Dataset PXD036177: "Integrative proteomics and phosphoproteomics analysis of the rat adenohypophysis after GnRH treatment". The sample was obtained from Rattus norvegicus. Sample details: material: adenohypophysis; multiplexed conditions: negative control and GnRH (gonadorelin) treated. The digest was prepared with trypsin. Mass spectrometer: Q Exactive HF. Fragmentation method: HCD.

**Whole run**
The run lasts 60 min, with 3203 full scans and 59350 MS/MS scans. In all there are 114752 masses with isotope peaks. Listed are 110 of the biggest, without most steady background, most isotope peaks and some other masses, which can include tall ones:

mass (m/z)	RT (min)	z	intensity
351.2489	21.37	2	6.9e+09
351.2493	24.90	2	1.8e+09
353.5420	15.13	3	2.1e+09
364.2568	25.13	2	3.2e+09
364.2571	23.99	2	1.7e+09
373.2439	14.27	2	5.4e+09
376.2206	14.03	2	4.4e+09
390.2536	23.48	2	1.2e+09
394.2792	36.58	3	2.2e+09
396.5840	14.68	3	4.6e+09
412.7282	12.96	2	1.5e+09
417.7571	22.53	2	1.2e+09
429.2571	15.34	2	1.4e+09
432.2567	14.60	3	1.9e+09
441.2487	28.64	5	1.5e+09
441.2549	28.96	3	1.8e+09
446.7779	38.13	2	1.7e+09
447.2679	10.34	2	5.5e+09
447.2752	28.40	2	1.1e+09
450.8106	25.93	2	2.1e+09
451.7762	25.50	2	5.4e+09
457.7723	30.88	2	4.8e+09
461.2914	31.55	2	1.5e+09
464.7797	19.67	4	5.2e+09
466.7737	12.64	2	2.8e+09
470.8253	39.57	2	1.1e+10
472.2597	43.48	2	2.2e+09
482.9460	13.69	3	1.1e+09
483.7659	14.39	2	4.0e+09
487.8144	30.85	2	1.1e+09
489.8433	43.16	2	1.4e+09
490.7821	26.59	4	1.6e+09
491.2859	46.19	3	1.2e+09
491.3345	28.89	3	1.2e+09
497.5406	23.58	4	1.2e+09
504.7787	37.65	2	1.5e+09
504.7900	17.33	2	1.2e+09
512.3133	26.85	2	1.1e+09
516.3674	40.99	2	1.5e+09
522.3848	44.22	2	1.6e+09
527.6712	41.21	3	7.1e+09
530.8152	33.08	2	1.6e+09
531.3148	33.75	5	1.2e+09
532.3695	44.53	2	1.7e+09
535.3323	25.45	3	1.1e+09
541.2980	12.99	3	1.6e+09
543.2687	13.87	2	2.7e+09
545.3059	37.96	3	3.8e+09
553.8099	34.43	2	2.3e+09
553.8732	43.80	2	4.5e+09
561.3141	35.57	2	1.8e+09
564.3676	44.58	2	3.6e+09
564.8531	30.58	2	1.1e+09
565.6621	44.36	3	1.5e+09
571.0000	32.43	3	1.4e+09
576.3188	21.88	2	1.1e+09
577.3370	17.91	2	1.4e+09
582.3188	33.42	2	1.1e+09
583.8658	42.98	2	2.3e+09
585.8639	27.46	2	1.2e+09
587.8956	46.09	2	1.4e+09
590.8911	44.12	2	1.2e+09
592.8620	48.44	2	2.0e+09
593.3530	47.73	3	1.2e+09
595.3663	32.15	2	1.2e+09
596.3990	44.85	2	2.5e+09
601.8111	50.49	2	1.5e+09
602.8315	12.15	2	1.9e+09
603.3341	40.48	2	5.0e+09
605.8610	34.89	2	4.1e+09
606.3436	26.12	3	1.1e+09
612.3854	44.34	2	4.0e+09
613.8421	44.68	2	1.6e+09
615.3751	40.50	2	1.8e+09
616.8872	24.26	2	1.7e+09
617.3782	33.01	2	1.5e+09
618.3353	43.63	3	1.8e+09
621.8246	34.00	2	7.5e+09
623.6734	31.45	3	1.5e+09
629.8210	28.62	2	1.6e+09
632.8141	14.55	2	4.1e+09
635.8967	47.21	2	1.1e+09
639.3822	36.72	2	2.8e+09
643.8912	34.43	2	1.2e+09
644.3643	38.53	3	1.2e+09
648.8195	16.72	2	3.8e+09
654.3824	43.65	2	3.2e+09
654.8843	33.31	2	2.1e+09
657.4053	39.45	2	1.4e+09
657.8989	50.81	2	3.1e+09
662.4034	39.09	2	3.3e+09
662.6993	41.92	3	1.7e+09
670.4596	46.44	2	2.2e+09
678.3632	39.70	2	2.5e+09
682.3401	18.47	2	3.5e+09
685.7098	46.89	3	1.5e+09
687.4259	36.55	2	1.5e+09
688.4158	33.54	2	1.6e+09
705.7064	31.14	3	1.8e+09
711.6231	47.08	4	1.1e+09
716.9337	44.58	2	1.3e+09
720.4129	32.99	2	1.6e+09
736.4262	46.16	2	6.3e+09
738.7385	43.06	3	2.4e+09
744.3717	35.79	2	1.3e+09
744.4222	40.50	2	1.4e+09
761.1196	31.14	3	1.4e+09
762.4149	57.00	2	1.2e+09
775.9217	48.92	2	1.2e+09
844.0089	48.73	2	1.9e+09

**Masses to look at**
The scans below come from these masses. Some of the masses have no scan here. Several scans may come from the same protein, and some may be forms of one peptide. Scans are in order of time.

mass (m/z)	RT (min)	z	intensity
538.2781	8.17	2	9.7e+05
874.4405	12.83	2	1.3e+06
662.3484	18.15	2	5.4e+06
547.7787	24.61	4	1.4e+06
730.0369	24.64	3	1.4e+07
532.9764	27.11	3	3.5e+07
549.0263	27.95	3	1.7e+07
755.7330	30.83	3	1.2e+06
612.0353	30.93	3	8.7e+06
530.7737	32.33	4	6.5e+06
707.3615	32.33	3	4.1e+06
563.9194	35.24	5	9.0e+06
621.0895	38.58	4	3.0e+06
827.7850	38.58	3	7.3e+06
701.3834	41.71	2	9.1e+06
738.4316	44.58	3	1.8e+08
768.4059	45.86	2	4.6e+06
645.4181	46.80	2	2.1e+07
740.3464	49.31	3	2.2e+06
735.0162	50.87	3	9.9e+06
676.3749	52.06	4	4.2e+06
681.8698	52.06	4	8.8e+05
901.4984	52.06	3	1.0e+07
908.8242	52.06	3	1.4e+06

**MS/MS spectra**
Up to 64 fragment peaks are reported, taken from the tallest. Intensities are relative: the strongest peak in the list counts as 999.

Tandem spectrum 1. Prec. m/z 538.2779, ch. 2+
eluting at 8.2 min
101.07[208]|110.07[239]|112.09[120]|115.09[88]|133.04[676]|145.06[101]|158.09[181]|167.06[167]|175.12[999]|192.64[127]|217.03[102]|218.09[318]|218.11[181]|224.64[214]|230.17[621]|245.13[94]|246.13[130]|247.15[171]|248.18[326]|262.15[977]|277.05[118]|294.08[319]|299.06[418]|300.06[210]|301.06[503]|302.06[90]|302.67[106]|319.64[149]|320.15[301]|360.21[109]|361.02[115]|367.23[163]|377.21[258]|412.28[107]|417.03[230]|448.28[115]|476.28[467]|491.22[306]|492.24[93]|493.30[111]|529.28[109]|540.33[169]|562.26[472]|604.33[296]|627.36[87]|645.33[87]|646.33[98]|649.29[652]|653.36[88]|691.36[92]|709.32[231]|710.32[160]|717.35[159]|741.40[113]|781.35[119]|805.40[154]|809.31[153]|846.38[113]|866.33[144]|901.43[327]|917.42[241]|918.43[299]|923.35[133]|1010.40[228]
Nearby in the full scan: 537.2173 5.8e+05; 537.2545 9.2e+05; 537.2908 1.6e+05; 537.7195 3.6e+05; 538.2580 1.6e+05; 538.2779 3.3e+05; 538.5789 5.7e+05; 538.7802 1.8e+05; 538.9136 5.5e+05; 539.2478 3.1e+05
ID: [+229.1629]-HFSNADR
Estimated probability: 35%
Alternative assignments: another sequence or form (65%)
Source protein: Chromodomain helicase DNA binding protein 2 (Chd2, A0A0G2KA92), if the peptide is right
Peak assignments: 175.12 -> y1; 230.17 -> intact tag; 562.26 -> y5; 901.43 -> b6; 110.07 -> immonium H; 709.32 -> y6; 158.09 -> y1-NH3; 367.23 -> b1; 112.09 -> immonium R-NH3; 529.28 -> precursor-H2O++

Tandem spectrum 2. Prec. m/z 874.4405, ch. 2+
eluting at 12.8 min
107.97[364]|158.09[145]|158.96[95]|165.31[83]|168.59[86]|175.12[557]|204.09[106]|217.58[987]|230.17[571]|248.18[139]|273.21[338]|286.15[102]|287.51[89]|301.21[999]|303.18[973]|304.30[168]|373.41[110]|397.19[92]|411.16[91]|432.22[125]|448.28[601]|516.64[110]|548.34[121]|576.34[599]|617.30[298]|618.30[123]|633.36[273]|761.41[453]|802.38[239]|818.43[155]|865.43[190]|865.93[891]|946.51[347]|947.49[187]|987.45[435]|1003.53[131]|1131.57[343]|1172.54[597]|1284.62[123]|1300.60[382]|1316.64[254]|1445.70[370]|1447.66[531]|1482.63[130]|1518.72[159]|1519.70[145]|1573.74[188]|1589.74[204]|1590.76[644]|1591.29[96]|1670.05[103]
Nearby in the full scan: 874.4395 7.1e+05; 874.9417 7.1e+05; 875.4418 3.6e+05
ID: [+229.1629]-AFQGQGQGQGQEQR
Estimated probability: 99%
Source protein: Protein phosphatase Slingshot homolog 3 (Ssh3, Q5XIS1)
Peak assignments: 301.21 -> b1; 303.18 -> y2; 865.93 -> precursor-NH3++; 448.28 -> b2; 576.34 -> b3; 1172.54 -> y11; 230.17 -> intact tag; 175.12 -> y1; 1447.66 -> y13; 761.41 -> b5; 987.45 -> y9; 1300.60 -> y12; 1445.70 -> b12; 946.51 -> b7; 1131.57 -> b9; 273.21 -> a1; 617.30 -> y5; 633.36 -> b4; 1316.64 -> b11; 802.38 -> y7; 865.43 -> precursor-H2O++; 1573.74 -> b13; 818.43 -> b6; 158.09 -> y1-NH3; 1003.53 -> b8; 432.22 -> y3; 548.34 -> a3; 286.15 -> y2-NH3

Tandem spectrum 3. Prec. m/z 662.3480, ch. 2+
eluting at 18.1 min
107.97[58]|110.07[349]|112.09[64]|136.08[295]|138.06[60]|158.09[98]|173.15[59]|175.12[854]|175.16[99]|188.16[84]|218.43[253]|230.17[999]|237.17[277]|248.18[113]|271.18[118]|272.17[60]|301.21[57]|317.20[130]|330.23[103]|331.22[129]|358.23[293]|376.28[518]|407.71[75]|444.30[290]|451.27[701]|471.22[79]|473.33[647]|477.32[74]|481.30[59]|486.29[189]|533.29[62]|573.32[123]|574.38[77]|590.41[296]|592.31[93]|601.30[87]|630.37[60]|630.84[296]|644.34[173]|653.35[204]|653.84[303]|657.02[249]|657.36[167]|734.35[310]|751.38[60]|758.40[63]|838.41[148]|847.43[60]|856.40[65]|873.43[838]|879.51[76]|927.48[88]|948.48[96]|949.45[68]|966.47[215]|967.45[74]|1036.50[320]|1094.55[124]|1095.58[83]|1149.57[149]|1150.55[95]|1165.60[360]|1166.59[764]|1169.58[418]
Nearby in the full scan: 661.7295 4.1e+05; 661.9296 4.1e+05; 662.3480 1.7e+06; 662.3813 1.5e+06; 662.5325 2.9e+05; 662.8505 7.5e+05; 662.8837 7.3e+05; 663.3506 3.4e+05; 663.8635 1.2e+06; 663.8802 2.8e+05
ID: [+229.1629]-QQSANDYIR
Estimated probability: 99%
Source protein: CKLF-like MARVEL transmembrane domain containing 4 (Cmtm4, A0ABK0L8K2)
Peak assignments: 230.17 -> intact tag; 175.12 -> y1; 873.43 -> b6; 451.27 -> y3; 1036.50 -> b7; 734.35 -> y6-NH3; 653.84 -> precursor-NH3++; 136.08 -> immonium Y; 358.23 -> b1; 966.47 -> y8; 486.29 -> b2; 1149.57 -> b8; 838.41 -> y7; 573.32 -> b3; 271.18 -> y2-NH3; 330.23 -> a1; 158.09 -> y1-NH3; 856.40 -> b6-NH3; 112.09 -> immonium R-NH3; 758.40 -> b5; 751.38 -> y6

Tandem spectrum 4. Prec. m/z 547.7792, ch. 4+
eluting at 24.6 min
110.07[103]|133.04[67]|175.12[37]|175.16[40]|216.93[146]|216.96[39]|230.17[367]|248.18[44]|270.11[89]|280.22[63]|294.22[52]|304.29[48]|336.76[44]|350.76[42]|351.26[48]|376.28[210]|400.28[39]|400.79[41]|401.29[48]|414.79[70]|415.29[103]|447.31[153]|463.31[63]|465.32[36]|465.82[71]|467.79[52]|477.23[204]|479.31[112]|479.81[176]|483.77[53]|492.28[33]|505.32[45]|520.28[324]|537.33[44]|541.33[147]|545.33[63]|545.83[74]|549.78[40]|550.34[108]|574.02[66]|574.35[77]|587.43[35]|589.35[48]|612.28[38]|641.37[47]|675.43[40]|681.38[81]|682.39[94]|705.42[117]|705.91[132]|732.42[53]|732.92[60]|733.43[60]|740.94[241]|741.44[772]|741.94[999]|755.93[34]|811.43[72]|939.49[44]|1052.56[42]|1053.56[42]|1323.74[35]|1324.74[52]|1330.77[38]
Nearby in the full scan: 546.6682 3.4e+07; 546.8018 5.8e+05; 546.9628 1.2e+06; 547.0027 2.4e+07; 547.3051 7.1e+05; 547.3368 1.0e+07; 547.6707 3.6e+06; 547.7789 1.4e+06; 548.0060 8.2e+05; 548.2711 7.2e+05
ID: [+229.1629]-GHIISDGGC[+57.0215]SC[+57.0215]PGDVAK[+229.1629]
Estimated probability: 90%
Source protein: GMP reductase (Gmpr2, A0A0G2JX25)
Peak assignments: 230.17 -> intact tag; 376.28 -> y1; 447.31 -> y2; 110.07 -> immonium H; 133.04 -> immonium C(cam); 483.77 -> b8++; 537.33 -> b3

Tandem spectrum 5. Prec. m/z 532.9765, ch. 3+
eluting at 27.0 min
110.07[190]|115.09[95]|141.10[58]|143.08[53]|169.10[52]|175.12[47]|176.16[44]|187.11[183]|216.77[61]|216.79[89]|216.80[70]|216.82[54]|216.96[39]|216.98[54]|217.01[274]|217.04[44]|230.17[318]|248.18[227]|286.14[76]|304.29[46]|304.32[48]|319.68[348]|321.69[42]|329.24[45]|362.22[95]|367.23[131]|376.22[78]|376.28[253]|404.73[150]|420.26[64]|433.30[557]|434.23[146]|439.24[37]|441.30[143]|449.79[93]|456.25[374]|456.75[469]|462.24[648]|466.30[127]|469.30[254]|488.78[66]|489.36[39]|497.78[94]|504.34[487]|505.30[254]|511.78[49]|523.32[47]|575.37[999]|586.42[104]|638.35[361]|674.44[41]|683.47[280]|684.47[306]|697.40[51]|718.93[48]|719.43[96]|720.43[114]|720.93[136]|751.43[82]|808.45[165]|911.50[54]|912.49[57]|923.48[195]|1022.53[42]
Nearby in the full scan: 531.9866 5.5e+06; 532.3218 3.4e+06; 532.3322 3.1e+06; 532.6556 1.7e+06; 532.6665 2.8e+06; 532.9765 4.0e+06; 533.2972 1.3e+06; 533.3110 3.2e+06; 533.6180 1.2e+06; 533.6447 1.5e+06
ID: [+229.1629]-FC[+57.0215]RMVVAAGK[+229.1629]
Estimated probability: 80%
Alternative assignments: another sequence or form (20%)
Source protein: tRNA:m(4)X modification enzyme TRM13 (Trmt13, B2GV29), if the peptide is right
Peak assignments: 575.37 -> y4; 462.24 -> b5++; 433.30 -> y2; 504.34 -> y3; 230.17 -> intact tag; 376.28 -> y1; 923.48 -> b5; 511.78 -> b6++; 674.44 -> y5

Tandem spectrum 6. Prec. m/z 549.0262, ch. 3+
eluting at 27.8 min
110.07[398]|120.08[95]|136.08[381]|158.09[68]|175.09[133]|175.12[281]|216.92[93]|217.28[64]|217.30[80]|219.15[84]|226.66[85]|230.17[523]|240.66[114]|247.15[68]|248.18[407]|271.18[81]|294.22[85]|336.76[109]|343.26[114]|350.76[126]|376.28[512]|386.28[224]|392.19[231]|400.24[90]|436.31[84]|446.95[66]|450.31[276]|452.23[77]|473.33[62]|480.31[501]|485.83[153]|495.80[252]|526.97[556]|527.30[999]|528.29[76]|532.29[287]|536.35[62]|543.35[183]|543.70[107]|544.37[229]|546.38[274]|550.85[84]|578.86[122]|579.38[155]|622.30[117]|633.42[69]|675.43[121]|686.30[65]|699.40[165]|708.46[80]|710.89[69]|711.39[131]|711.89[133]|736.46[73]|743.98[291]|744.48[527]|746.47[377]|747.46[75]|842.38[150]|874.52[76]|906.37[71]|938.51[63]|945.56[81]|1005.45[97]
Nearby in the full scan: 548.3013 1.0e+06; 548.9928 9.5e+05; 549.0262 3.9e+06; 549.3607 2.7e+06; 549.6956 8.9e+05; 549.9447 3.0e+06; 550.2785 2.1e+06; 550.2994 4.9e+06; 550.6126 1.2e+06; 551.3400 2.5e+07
ID: [+229.1629]-K[+229.1629]IAQAEGLK[+229.1629]
Estimated probability: 99%
Source protein: Histidine triad nucleotide binding protein 2 (Hint2, D4AB01)
Peak assignments: 230.17 -> intact tag; 376.28 -> y1; 746.47 -> y5; 450.31 -> b4++; 546.38 -> y3; 386.28 -> b3++; 543.35 -> precursor-NH3+++; 485.83 -> b5++; 350.76 -> b2++; 578.86 -> b7++; 675.43 -> y4; 294.22 -> b1++; 945.56 -> y7; 874.52 -> y6

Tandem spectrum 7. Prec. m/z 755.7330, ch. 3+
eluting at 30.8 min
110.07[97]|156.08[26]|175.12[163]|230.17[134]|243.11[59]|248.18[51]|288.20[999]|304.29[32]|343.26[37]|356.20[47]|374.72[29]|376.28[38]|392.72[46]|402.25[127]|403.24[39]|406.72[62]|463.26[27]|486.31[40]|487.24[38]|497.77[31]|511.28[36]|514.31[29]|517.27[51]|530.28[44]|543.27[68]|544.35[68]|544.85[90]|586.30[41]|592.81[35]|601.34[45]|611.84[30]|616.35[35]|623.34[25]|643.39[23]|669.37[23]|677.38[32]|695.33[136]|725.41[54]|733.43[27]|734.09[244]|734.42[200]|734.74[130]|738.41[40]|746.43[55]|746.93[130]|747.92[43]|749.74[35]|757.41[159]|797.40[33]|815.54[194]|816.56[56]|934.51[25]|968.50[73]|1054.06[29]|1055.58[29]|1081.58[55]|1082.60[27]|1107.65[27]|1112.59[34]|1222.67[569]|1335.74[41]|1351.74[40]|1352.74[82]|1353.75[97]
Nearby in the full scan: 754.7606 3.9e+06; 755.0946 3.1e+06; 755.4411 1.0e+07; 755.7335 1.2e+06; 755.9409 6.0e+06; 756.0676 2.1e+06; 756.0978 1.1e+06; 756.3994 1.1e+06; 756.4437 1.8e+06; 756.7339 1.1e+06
ID: [+229.1629]-INM[+15.9949]AHLC[+57.0215]VIGSHAVN[+0.9840]GVAR
Estimated probability: 95%
Source protein: Glycogen phosphorylase, brain form (Pygb, P53534)
Peak assignments: 175.12 -> y1; 230.17 -> intact tag; 402.25 -> y4; 110.07 -> immonium H; 968.50 -> y10; 543.27 -> b7++; 406.72 -> b5++; 1081.58 -> y11; 517.27 -> y5; 343.26 -> b1; 616.35 -> y6; 592.81 -> b8++; 463.26 -> b6++

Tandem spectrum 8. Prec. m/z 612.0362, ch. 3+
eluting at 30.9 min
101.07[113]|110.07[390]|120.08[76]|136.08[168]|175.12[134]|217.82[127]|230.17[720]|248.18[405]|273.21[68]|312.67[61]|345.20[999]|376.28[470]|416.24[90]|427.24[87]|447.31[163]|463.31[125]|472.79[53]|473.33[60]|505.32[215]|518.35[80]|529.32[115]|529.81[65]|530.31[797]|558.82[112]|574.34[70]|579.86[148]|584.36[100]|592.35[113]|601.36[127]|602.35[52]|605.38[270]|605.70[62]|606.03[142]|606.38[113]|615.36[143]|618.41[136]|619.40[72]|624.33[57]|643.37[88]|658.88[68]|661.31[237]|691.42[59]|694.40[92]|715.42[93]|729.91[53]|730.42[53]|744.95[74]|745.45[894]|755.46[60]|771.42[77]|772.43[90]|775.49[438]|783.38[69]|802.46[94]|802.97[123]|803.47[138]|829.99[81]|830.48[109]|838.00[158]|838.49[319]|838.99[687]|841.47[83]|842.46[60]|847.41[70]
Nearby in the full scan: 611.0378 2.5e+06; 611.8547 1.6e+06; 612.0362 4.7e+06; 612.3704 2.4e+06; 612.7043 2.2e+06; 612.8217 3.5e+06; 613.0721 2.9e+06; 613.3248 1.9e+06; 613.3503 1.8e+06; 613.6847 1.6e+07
ID: [+229.1629]-N[+0.9840]LK[+229.1629]EDGISAAK[+229.1629]
Estimated probability: 99%
Source protein: Guanine nucleotide-binding protein G(o) subunit alpha (Gnao1, P59215)
Peak assignments: 345.20 -> b1; 745.45 -> y10++; 530.31 -> b5++; 230.17 -> intact tag; 376.28 -> y1; 775.49 -> y6; 605.38 -> y4; 447.31 -> y2; 615.36 -> b7++; 606.03 -> precursor-H2O+++; 558.82 -> b6++; 715.42 -> LK[+229.1629]ED internal; 694.40 -> b9++; 518.35 -> y3; 658.88 -> b8++; 729.91 -> b10++; 472.79 -> b4++

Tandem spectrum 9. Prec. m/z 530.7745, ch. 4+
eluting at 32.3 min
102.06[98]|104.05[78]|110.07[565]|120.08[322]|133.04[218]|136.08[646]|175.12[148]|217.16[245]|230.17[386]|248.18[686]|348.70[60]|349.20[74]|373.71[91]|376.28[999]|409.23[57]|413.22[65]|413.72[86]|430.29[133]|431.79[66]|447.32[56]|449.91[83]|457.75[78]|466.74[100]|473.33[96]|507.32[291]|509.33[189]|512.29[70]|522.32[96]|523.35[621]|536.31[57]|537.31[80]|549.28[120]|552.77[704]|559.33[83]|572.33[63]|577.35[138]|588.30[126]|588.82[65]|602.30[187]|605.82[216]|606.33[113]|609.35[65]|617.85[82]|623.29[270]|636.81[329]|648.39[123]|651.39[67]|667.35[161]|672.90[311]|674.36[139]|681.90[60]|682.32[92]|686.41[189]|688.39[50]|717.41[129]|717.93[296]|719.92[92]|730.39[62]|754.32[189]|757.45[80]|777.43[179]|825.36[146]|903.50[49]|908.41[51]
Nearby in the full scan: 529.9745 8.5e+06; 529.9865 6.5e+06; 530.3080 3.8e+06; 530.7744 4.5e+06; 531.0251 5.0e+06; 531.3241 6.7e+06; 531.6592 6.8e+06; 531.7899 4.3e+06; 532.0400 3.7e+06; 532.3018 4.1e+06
ID: [+229.1629]-HELHADGDVC[+57.0215]AYFK[+229.1629]
Estimated probability: 99%
Source protein: Uncharacterized protein RGD1307907_predicted (Tmem87b, A6HQ39)
Peak assignments: 376.28 -> y1; 552.77 -> b8++; 136.08 -> immonium Y; 523.35 -> y2; 110.07 -> immonium H; 230.17 -> intact tag; 120.08 -> immonium F; 133.04 -> immonium C(cam); 686.41 -> y3; 602.30 -> b9++; 466.74 -> b6++; 102.06 -> immonium E; 682.32 -> b10++; 373.71 -> b4++; 757.45 -> y4; 609.35 -> b3; 409.23 -> b5++
Likely also present: [+229.1629]-YDDMATC[+57.0215]MK[+229.1629] [z=3] - 507.32 -> y2; 623.29 -> b3; 667.35 -> y3; 754.32 -> b4; 825.36 -> b5

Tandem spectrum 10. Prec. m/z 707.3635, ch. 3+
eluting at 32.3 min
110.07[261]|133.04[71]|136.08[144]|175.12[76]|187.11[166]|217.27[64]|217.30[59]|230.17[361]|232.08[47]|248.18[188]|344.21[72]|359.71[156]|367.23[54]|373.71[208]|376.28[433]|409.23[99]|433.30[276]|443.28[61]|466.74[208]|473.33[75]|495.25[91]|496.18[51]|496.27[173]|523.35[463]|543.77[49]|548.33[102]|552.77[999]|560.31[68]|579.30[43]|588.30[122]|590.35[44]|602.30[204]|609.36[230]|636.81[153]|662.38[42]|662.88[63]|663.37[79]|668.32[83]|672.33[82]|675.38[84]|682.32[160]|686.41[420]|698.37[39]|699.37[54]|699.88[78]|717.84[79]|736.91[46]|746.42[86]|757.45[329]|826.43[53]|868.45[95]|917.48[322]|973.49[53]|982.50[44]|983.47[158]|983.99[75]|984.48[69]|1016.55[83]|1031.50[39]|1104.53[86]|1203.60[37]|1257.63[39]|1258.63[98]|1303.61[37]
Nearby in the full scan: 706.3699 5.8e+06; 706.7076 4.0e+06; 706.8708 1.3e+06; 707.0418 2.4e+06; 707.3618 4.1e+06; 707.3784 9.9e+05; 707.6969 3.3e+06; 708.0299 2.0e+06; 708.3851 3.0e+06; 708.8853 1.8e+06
The same neutral mass as scan 9, in a different charge state and at about the same time. Recurring here: scan 9's b6++, b8++, b9++, b10++, y1, y2, y3 and y4.
ID: [+229.1629]-HELHADGDVC[+57.0215]AYFK[+229.1629]
Estimated probability: 99%
Source protein: Uncharacterized protein RGD1307907_predicted (Tmem87b, A6HQ39)
Peak assignments: 552.77 -> b8++; 523.35 -> y2; 376.28 -> y1; 686.41 -> y3; 230.17 -> intact tag; 757.45 -> y4; 917.48 -> y5; 110.07 -> immonium H; 609.36 -> b3; 373.71 -> b4++; 466.74 -> b6++; 602.30 -> b9++; 496.27 -> b2; 682.32 -> b10++; 136.08 -> immonium Y; 409.23 -> b5++; 495.25 -> b7++; 746.42 -> b4; 1104.53 -> b8; 1016.55 -> y6; 717.84 -> b11++; 133.04 -> immonium C(cam); 367.23 -> b1; 543.77 -> b8-H2O++; 232.08 -> C[+57.0215]A internal; 1303.61 -> y9; 1203.60 -> b9

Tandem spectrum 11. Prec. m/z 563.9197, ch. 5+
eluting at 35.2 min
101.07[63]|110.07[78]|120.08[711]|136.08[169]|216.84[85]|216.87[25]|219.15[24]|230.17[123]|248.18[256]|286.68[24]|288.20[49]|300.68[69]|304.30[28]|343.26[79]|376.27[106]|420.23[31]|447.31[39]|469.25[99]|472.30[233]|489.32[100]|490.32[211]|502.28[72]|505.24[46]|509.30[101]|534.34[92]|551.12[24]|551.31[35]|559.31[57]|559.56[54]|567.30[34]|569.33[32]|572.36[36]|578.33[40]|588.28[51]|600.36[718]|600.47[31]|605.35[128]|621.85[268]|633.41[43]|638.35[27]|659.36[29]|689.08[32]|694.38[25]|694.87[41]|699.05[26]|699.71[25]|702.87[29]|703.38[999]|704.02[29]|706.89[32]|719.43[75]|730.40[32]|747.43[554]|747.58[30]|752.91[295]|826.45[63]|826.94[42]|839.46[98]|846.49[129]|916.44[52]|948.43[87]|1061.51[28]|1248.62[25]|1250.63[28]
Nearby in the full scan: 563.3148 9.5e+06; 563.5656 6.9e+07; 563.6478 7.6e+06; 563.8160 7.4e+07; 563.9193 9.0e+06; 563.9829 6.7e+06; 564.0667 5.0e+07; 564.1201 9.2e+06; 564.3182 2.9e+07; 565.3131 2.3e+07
ID: none found

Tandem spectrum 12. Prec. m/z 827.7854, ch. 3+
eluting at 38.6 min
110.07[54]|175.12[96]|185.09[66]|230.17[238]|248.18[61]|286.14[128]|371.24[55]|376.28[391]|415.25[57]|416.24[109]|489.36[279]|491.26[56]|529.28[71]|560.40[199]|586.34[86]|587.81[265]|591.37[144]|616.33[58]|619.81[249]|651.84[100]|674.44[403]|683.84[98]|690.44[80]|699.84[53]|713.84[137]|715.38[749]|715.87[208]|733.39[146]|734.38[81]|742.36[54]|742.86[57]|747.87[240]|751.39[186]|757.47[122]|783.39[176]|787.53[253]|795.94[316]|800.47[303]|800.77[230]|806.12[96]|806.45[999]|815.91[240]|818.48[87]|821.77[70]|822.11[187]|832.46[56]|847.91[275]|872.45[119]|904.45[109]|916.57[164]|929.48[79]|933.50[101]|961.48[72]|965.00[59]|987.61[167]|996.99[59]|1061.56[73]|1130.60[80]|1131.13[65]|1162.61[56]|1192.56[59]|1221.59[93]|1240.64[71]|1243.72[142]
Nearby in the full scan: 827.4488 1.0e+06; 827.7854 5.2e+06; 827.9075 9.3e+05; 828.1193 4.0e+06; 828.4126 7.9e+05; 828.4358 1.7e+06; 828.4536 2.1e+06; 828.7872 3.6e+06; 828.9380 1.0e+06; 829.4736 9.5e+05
ID: [+229.1629]-M[+15.9949]K[+229.1629]EEMDGAQAELNALK[+229.1629]
Estimated probability: 70%
Alternative assignments: [+229.1629]-MK[+229.1629]EEM[+15.9949]DGAQAELNALK[+229.1629] (25%)
Too few site-determining ions to place the modification firmly.
Source protein: Tumor susceptibility gene 101 protein (Tsg101, Q6IRE4)
Peak assignments (first sequence): 806.45 -> precursor-CH4SO+++; 674.44 -> y4; 376.28 -> y1; 489.36 -> y2; 847.91 -> b11++; 787.53 -> y5; 619.81 -> b6++; 747.87 -> b9++; 230.17 -> intact tag; 560.40 -> y3; 822.11 -> precursor-NH3+++; 783.39 -> b10++; 987.61 -> y7; 916.57 -> y6; 1243.72 -> y10; 904.45 -> b12++; 683.84 -> b8++; 1221.59 -> b6-NH3; 961.48 -> b13++; 821.77 -> precursor-H2O+++; 996.99 -> b14++

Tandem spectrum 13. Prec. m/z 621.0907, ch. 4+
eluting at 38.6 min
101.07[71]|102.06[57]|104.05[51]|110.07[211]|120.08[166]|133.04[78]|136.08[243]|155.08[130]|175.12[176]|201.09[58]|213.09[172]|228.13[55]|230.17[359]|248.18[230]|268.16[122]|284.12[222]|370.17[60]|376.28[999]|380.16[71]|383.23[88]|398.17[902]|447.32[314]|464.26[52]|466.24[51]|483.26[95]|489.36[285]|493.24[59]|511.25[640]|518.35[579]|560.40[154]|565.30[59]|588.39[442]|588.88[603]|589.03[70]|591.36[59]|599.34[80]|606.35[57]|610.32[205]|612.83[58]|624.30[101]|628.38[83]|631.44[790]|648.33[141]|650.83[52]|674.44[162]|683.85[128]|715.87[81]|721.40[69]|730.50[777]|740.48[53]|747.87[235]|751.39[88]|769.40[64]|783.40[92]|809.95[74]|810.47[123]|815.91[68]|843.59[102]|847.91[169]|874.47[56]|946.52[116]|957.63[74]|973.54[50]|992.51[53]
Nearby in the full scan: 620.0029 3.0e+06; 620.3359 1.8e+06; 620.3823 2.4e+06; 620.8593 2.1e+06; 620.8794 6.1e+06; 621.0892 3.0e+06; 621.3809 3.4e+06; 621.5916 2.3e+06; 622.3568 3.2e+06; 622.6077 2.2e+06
ID: [+229.1629]-M[+15.9949]K[+229.1629]EEMDGAQAELNALK[+229.1629]
Estimated probability: 55%
Alternative assignments: [+229.1629]-MK[+229.1629]EEM[+15.9949]DGAQAELNALK[+229.1629] (40%)
Too few site-determining ions to place the modification firmly.
Source protein: Tumor susceptibility gene 101 protein (Tsg101, Q6IRE4)
Peak assignments (first sequence): 376.28 -> y1; 230.17 -> intact tag; 489.36 -> y2; 747.87 -> b9++; 847.91 -> b11++; 674.44 -> y4; 560.40 -> y3; 648.33 -> b7++; 683.85 -> b8++; 783.40 -> b10++; 101.07 -> immonium Q; 102.06 -> immonium E; 104.05 -> immonium M

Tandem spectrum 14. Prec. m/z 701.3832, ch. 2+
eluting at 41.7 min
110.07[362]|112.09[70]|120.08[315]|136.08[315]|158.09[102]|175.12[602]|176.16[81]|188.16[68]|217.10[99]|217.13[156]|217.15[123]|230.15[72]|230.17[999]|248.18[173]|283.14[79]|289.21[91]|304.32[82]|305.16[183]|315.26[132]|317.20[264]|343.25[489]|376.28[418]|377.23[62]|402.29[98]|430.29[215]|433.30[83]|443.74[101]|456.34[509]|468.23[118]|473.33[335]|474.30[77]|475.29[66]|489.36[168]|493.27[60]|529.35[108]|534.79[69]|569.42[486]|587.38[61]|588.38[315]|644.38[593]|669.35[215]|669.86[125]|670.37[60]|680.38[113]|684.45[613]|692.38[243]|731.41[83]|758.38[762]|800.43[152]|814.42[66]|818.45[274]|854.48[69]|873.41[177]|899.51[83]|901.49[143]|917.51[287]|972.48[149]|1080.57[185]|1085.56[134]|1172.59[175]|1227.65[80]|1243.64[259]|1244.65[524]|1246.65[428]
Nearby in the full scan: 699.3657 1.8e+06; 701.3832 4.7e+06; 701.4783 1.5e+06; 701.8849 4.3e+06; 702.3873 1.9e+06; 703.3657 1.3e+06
ID: [+229.1629]-SLVDSSVYFR
Estimated probability: 99%
Source protein: Similar to Myocyte-specific enhancer factor 2B, isoform CRA_b (Borcs8, A6KA83)
Peak assignments: 230.17 -> intact tag; 758.38 -> y6; 175.12 -> y1; 644.38 -> b4; 120.08 -> immonium F; 136.08 -> immonium Y; 917.51 -> b7; 818.45 -> b6; 317.20 -> b1; 692.38 -> precursor-H2O++; 430.29 -> b2; 1080.57 -> b8; 305.16 -> y2-NH3; 873.41 -> y7; 800.43 -> b6-H2O; 972.48 -> y8; 1085.56 -> y9; 468.23 -> y3-NH3; 529.35 -> b3; 158.09 -> y1-NH3; 402.29 -> a2; 289.21 -> a1; 899.51 -> b7-H2O; 731.41 -> b5; 1227.65 -> b9; 112.09 -> immonium R-NH3

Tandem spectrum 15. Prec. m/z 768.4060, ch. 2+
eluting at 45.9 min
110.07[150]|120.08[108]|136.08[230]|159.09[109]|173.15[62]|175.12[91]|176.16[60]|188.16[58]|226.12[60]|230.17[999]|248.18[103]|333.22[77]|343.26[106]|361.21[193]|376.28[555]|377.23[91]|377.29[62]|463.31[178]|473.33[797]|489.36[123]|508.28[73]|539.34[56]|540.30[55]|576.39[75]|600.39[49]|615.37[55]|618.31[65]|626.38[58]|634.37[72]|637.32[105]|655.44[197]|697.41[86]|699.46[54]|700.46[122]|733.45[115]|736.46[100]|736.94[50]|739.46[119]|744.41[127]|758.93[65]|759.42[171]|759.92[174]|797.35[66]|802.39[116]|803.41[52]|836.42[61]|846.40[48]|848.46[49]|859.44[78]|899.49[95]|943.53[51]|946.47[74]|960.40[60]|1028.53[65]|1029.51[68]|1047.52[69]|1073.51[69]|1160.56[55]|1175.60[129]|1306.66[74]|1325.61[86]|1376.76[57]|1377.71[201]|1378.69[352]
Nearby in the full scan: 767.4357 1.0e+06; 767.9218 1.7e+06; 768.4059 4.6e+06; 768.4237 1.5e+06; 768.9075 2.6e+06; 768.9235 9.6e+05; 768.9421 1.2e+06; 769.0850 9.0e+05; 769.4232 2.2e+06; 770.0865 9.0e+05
ID: [+229.1629]-MFEC[+57.0215]YLSK[+229.1629]
Estimated probability: 99%
Source protein: Zinc finger MYM-type containing 2 (Zmym2, A0ABK0L8Q0)
Peak assignments: 230.17 -> intact tag; 376.28 -> y1; 136.08 -> immonium Y; 361.21 -> b1; 463.31 -> y2; 1175.60 -> y7; 739.46 -> y4; 120.08 -> immonium F; 637.32 -> b3; 899.49 -> y5; 333.22 -> a1; 576.39 -> y3; 508.28 -> b2; 1073.51 -> b6; 797.35 -> b4; 1028.53 -> y6; 960.40 -> b5

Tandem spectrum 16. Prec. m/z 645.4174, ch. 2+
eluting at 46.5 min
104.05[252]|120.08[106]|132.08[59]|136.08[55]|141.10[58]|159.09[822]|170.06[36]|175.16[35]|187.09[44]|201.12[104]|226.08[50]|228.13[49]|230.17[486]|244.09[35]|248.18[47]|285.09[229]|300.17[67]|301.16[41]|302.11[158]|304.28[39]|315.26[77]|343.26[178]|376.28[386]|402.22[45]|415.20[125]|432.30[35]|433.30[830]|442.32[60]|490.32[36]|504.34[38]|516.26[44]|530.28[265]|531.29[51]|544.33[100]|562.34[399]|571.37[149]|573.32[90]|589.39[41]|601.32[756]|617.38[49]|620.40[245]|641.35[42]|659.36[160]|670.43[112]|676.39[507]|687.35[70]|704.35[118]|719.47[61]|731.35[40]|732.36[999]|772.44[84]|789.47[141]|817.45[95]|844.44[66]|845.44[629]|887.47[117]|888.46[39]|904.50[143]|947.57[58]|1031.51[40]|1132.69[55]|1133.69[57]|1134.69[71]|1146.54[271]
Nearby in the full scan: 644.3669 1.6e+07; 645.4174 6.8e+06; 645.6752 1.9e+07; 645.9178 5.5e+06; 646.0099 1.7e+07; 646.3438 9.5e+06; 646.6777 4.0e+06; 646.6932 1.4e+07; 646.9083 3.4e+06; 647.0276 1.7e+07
ID: [+229.1629]-IVEVPFK[+229.1629]
Estimated probability: 90%
Source protein: GMP reductase (Gmpr2, A0A0G2JX25)
Peak assignments: 230.17 -> intact tag; 376.28 -> y1; 620.40 -> y3; 343.26 -> b1; 571.37 -> b3; 670.43 -> b4; 120.08 -> immonium F; 315.26 -> a1; 719.47 -> y4; 442.32 -> b2
Likely also present: [+229.1629]-DGQAMLWDLNEGK[+229.1629] [z=3] - 402.22 -> b2; 433.30 -> y2; 530.28 -> b3; 562.34 -> y3; 601.32 -> b4; 676.39 -> y4; 732.36 -> b5; 789.47 -> y5; 845.44 -> b6; 904.50 -> y6; 1146.54 -> b8

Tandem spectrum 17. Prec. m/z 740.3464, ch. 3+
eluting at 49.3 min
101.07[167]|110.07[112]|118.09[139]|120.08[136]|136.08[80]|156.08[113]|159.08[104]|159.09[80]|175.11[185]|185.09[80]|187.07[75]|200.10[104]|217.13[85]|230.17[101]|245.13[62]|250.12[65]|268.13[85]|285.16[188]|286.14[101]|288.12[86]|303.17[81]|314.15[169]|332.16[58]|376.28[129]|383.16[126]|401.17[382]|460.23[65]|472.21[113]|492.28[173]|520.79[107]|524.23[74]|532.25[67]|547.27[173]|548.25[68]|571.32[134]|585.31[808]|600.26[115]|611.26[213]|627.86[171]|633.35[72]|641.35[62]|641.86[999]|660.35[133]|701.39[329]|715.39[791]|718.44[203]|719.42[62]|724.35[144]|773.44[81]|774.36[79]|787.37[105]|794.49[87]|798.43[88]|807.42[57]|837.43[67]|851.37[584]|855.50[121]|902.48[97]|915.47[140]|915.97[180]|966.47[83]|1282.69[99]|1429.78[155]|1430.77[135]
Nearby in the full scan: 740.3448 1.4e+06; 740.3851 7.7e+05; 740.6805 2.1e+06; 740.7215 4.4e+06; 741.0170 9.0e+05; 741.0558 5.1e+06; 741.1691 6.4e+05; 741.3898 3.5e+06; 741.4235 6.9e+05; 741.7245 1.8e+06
ID: [+229.1629]-M[+15.9949]EDTEPFSAELLSAMM[+15.9949]R
Estimated probability: 50%
Alternative assignments: [+229.1629]-M[+15.9949]EDTEPFSAELLSAM[+15.9949]MR (40%)
Too few site-determining ions to place the modification firmly.
Source protein: Guanine nucleotide-binding protein G(o) subunit alpha (Gnao1, P59215)
Peak assignments (first sequence): 851.37 -> b5; 611.26 -> y5; 547.27 -> y5-CH4SO; 724.35 -> y6; 120.08 -> immonium F; 660.35 -> y6-CH4SO; 787.37 -> b5-CH4SO; 230.17 -> intact tag; 966.47 -> y8; 773.44 -> y7-CH4SO; 524.23 -> y4; 837.43 -> y7; 460.23 -> y4-CH4SO

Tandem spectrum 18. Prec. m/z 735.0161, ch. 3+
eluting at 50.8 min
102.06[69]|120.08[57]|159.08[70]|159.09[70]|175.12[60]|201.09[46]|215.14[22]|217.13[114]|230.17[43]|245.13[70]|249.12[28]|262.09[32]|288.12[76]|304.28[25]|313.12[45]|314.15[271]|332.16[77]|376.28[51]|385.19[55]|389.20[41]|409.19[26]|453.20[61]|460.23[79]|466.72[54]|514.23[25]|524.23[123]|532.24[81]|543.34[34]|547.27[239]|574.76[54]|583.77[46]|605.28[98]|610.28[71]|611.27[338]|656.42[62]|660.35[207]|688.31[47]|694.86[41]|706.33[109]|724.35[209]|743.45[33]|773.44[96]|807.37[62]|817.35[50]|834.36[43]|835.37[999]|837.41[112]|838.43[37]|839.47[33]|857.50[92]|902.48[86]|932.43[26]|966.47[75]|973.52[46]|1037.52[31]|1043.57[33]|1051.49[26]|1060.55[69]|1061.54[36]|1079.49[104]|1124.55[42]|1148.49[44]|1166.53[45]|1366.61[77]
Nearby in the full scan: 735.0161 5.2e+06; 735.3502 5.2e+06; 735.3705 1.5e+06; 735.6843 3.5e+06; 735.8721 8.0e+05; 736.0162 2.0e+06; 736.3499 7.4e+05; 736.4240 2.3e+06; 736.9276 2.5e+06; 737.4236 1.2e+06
ID: [+229.1629]-MEDTEPFSAELLSAMM[+15.9949]R
Estimated probability: 65%
Alternative assignments: [+229.1629]-MEDTEPFSAELLSAM[+15.9949]MR (35%)
Too few site-determining ions to place the modification firmly.
Source protein: Guanine nucleotide-binding protein G(o) subunit alpha (Gnao1, P59215)
Peak assignments (first sequence): 835.37 -> b5; 611.27 -> y5; 314.15 -> PFS-H2O internal; 547.27 -> y5-CH4SO; 724.35 -> y6; 660.35 -> y6-CH4SO; 524.23 -> y4; 217.13 -> PF-CO internal; 706.33 -> b4; 1079.49 -> b7; 605.28 -> b3; 902.48 -> y8-CH4SO; 532.24 -> PFSAE internal; 460.23 -> y4-CH4SO; 332.16 -> PFS internal; 1366.61 -> b10; 288.12 -> SAE internal; 966.47 -> y8; 245.13 -> PF internal; 159.08 -> SA internal; 1060.55 -> y10-CH4SO; 102.06 -> immonium E; 807.37 -> a5; 453.20 -> y3; 175.12 -> y1; 120.08 -> immonium F; 817.35 -> b5-H2O; 688.31 -> b4-H2O; 973.52 -> y9-CH4SO; 201.09 -> AE internal; 1166.53 -> b8; 230.17 -> intact tag; 1124.55 -> y10; 389.20 -> y3-CH4SO; 1037.52 -> y9; 932.43 -> b6

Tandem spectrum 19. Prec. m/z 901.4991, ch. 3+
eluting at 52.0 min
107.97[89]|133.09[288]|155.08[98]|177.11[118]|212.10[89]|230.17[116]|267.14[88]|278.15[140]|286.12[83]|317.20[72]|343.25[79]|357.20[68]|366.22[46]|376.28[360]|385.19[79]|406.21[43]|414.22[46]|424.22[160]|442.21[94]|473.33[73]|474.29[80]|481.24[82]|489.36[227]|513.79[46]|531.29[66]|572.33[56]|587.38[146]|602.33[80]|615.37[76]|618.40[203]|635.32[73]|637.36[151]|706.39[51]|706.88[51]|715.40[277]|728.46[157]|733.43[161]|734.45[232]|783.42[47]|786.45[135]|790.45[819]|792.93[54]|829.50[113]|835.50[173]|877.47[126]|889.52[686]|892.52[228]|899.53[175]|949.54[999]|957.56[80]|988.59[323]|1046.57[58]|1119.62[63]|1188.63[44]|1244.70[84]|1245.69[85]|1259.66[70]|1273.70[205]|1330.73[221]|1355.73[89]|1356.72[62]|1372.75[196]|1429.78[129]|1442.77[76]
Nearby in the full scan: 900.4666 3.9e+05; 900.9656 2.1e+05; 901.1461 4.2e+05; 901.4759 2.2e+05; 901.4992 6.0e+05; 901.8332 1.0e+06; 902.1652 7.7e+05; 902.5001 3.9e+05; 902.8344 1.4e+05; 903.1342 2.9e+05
ID: [+229.1629]-IMLFTGGPPTQGPGMVVGDELK[+229.1629]
Estimated probability: 99%
Source protein: Protein transport protein SEC23 (Sec23b, A0A8I5ZKS5)
Peak assignments: 949.54 -> b7; 790.45 -> y5; 889.52 -> y6; 376.28 -> y1; 988.59 -> y7; 734.45 -> b4; 892.52 -> b6; 489.36 -> y2; 1330.73 -> y11; 1273.70 -> y10; 618.40 -> y3; 1372.75 -> b11; 835.50 -> b5; 733.43 -> y4; 424.22 -> PPTQ internal; 637.36 -> y10++; 587.38 -> b3; 1429.78 -> b12; 877.47 -> y15++; 230.17 -> intact tag; 155.08 -> GP internal; 212.10 -> GGP internal; 1355.73 -> b11-NH3; 1244.70 -> b10; 286.12 -> PGM internal; 481.24 -> PPTQG internal; 474.29 -> b2; 343.25 -> b1; 385.19 -> PGMV internal; 1119.62 -> y8

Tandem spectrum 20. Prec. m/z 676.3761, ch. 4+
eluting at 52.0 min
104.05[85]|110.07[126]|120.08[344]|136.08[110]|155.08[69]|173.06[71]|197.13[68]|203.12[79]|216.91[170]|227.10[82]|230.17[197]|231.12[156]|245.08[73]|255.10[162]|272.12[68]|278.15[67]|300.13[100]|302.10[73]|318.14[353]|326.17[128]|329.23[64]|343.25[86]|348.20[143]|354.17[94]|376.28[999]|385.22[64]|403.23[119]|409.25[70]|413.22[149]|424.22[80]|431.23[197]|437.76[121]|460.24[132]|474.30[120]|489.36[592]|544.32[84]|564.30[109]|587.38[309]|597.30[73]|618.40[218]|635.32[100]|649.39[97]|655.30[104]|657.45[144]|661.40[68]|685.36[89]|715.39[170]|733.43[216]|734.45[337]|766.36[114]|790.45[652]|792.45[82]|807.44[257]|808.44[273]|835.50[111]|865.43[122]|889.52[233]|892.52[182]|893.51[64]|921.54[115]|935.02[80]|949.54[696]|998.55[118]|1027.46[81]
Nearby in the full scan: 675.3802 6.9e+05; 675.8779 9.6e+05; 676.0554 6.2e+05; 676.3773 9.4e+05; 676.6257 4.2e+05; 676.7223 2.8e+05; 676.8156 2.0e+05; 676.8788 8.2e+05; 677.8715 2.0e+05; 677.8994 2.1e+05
The same neutral mass as scan 19, at another charge and at about the same time. Shared peaks include scan 19's b6, b7, y1, y2, y3, y4, y5 and y6.
ID: [+229.1629]-IMLFTGGPPTQGPGMVVGDELK[+229.1629]
Estimated probability: 99%
Source protein: Protein transport protein SEC23 (Sec23b, A0A8I5ZKS5)
Peak assignments: 376.28 -> y1; 949.54 -> b7; 790.45 -> y5; 489.36 -> y2; 120.08 -> immonium F; 734.45 -> b4; 587.38 -> b3; 889.52 -> y6; 618.40 -> y3; 733.43 -> y4; 230.17 -> intact tag; 892.52 -> b6; 231.12 -> MV internal; 474.30 -> b2; 835.50 -> b5; 343.25 -> b1; 104.05 -> immonium M; 424.22 -> PPTQ internal; 203.12 -> MV-CO internal; 302.10 -> GDE internal; 245.08 -> DE internal; 173.06 -> GD internal; 155.08 -> GP internal; 272.12 -> VGD internal

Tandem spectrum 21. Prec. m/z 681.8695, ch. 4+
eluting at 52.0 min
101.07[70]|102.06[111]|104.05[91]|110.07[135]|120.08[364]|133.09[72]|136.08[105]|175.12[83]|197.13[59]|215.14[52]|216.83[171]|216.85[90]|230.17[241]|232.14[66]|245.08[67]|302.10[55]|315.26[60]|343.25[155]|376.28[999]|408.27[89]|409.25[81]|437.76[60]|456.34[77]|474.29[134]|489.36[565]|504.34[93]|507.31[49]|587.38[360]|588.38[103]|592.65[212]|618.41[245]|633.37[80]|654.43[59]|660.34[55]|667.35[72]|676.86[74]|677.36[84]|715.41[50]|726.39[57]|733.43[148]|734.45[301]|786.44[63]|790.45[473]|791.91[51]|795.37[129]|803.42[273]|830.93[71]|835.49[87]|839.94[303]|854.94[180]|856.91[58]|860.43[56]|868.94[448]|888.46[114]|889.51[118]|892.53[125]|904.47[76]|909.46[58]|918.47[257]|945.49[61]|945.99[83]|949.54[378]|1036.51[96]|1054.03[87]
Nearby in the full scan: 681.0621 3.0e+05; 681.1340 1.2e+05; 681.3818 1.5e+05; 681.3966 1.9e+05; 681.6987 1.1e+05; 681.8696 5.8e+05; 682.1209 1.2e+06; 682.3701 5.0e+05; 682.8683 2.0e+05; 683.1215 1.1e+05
ID: no peptide assigned

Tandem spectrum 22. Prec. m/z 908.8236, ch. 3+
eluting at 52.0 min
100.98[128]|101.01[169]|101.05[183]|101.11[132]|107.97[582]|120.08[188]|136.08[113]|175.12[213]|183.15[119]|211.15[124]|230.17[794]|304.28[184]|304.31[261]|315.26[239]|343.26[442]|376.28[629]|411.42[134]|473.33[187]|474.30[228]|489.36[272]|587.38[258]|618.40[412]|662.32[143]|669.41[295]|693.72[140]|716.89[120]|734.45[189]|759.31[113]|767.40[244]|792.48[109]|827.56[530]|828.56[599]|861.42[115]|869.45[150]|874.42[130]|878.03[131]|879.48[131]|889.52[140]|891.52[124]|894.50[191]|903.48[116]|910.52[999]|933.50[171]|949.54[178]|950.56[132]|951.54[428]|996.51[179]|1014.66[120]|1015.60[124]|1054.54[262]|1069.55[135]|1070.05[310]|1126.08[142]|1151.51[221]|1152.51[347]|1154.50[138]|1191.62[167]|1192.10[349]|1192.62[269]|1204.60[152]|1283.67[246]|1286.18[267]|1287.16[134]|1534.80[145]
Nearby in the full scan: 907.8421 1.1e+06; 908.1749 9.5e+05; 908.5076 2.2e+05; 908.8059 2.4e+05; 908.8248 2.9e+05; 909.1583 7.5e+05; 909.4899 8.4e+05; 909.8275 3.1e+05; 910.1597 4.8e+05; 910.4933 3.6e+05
ID: [+229.1629]-IMLFTGGPPTQGPGMVVGDELK[+229.1629] with a sodium ion in place of a proton (+21.982 Da) (unlocalised)
Estimated probability: 40%
Alternative assignments: another sequence or form (60%)
Source protein: Protein transport protein SEC23 (Sec23b, A0A8I5ZKS5), if the peptide is right
Peak assignments: 230.17 -> intact tag; 376.28 -> y1; 343.26 -> b1; 618.40 -> y3; 1070.05 -> y19++ isotope; 489.36 -> y2; 587.38 -> b3; 315.26 -> a1; 474.30 -> b2; 734.45 -> b4; 120.08 -> immonium F; 949.54 -> b7; 1191.62 -> y21++; 1126.08 -> y20++; 1069.55 -> y19++

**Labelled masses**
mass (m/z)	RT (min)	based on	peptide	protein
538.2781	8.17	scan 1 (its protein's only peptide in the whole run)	[+229.1629]-HFSNADR (only a guess)	Chd2, if the peptide is right (rests on one peptide)
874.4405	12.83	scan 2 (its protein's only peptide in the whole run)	[+229.1629]-AFQGQGQGQGQEQR	Ssh3 (rests on one peptide)
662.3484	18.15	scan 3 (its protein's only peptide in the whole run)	[+229.1629]-QQSANDYIR	Cmtm4 (rests on one peptide)
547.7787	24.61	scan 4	[+229.1629]-GHIISDGGC[+57.0215]SC[+57.0215]PGDVAK[+229.1629]	Gmpr2
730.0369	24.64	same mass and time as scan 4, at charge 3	[+229.1629]-GHIISDGGC[+57.0215]SC[+57.0215]PGDVAK[+229.1629]	Gmpr2
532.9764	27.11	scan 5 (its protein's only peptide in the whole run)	[+229.1629]-FC[+57.0215]RMVVAAGK[+229.1629] (uncertain)	Trmt13, if the peptide is right (rests on one peptide)
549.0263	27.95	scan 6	[+229.1629]-K[+229.1629]IAQAEGLK[+229.1629]	Hint2
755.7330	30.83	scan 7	[+229.1629]-INM[+15.9949]AHLC[+57.0215]VIGSHAVN[+0.9840]GVAR	Pygb
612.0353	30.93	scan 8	[+229.1629]-N[+0.9840]LK[+229.1629]EDGISAAK[+229.1629]	Gnao1
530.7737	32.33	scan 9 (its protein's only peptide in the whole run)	[+229.1629]-HELHADGDVC[+57.0215]AYFK[+229.1629]	Tmem87b (rests on one peptide)
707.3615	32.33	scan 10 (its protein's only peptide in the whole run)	[+229.1629]-HELHADGDVC[+57.0215]AYFK[+229.1629]	Tmem87b (rests on one peptide)
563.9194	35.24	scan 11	unassigned	-
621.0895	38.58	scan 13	[+229.1629]-M[+15.9949]K[+229.1629]EEMDGAQAELNALK[+229.1629] (site uncertain)	Tsg101
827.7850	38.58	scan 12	[+229.1629]-M[+15.9949]K[+229.1629]EEMDGAQAELNALK[+229.1629] (site uncertain)	Tsg101
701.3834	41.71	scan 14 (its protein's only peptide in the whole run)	[+229.1629]-SLVDSSVYFR	Borcs8 (rests on one peptide)
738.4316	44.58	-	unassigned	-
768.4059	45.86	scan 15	[+229.1629]-MFEC[+57.0215]YLSK[+229.1629]	Zmym2
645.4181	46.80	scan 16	[+229.1629]-IVEVPFK[+229.1629]	Gmpr2
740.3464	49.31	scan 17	[+229.1629]-M[+15.9949]EDTEPFSAELLSAMM[+15.9949]R (site uncertain)	Gnao1
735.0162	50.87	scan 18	[+229.1629]-MEDTEPFSAELLSAMM[+15.9949]R (site uncertain)	Gnao1
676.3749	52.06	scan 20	[+229.1629]-IMLFTGGPPTQGPGMVVGDELK[+229.1629]	Sec23b
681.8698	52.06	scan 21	unassigned	-
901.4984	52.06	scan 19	[+229.1629]-IMLFTGGPPTQGPGMVVGDELK[+229.1629]	Sec23b
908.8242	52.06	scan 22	[+229.1629]-IMLFTGGPPTQGPGMVVGDELK[+229.1629] + a sodium ion in place of a proton (+21.982 Da) (site open) (only a guess)	Sec23b, if the peptide is right

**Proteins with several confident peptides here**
- Scans 4 and 16: 2 peptides of GMP reductase (Gmpr2, A0A0G2JX25). These scans cover residues 214-230 and 292-298 of its 348 residues.
- Scans 8, 17 and 18: 2 peptides of Guanine nucleotide-binding protein G(o) subunit alpha (Gnao1, P59215). These scans cover residues 22-32 and 114-130 of its 354 residues.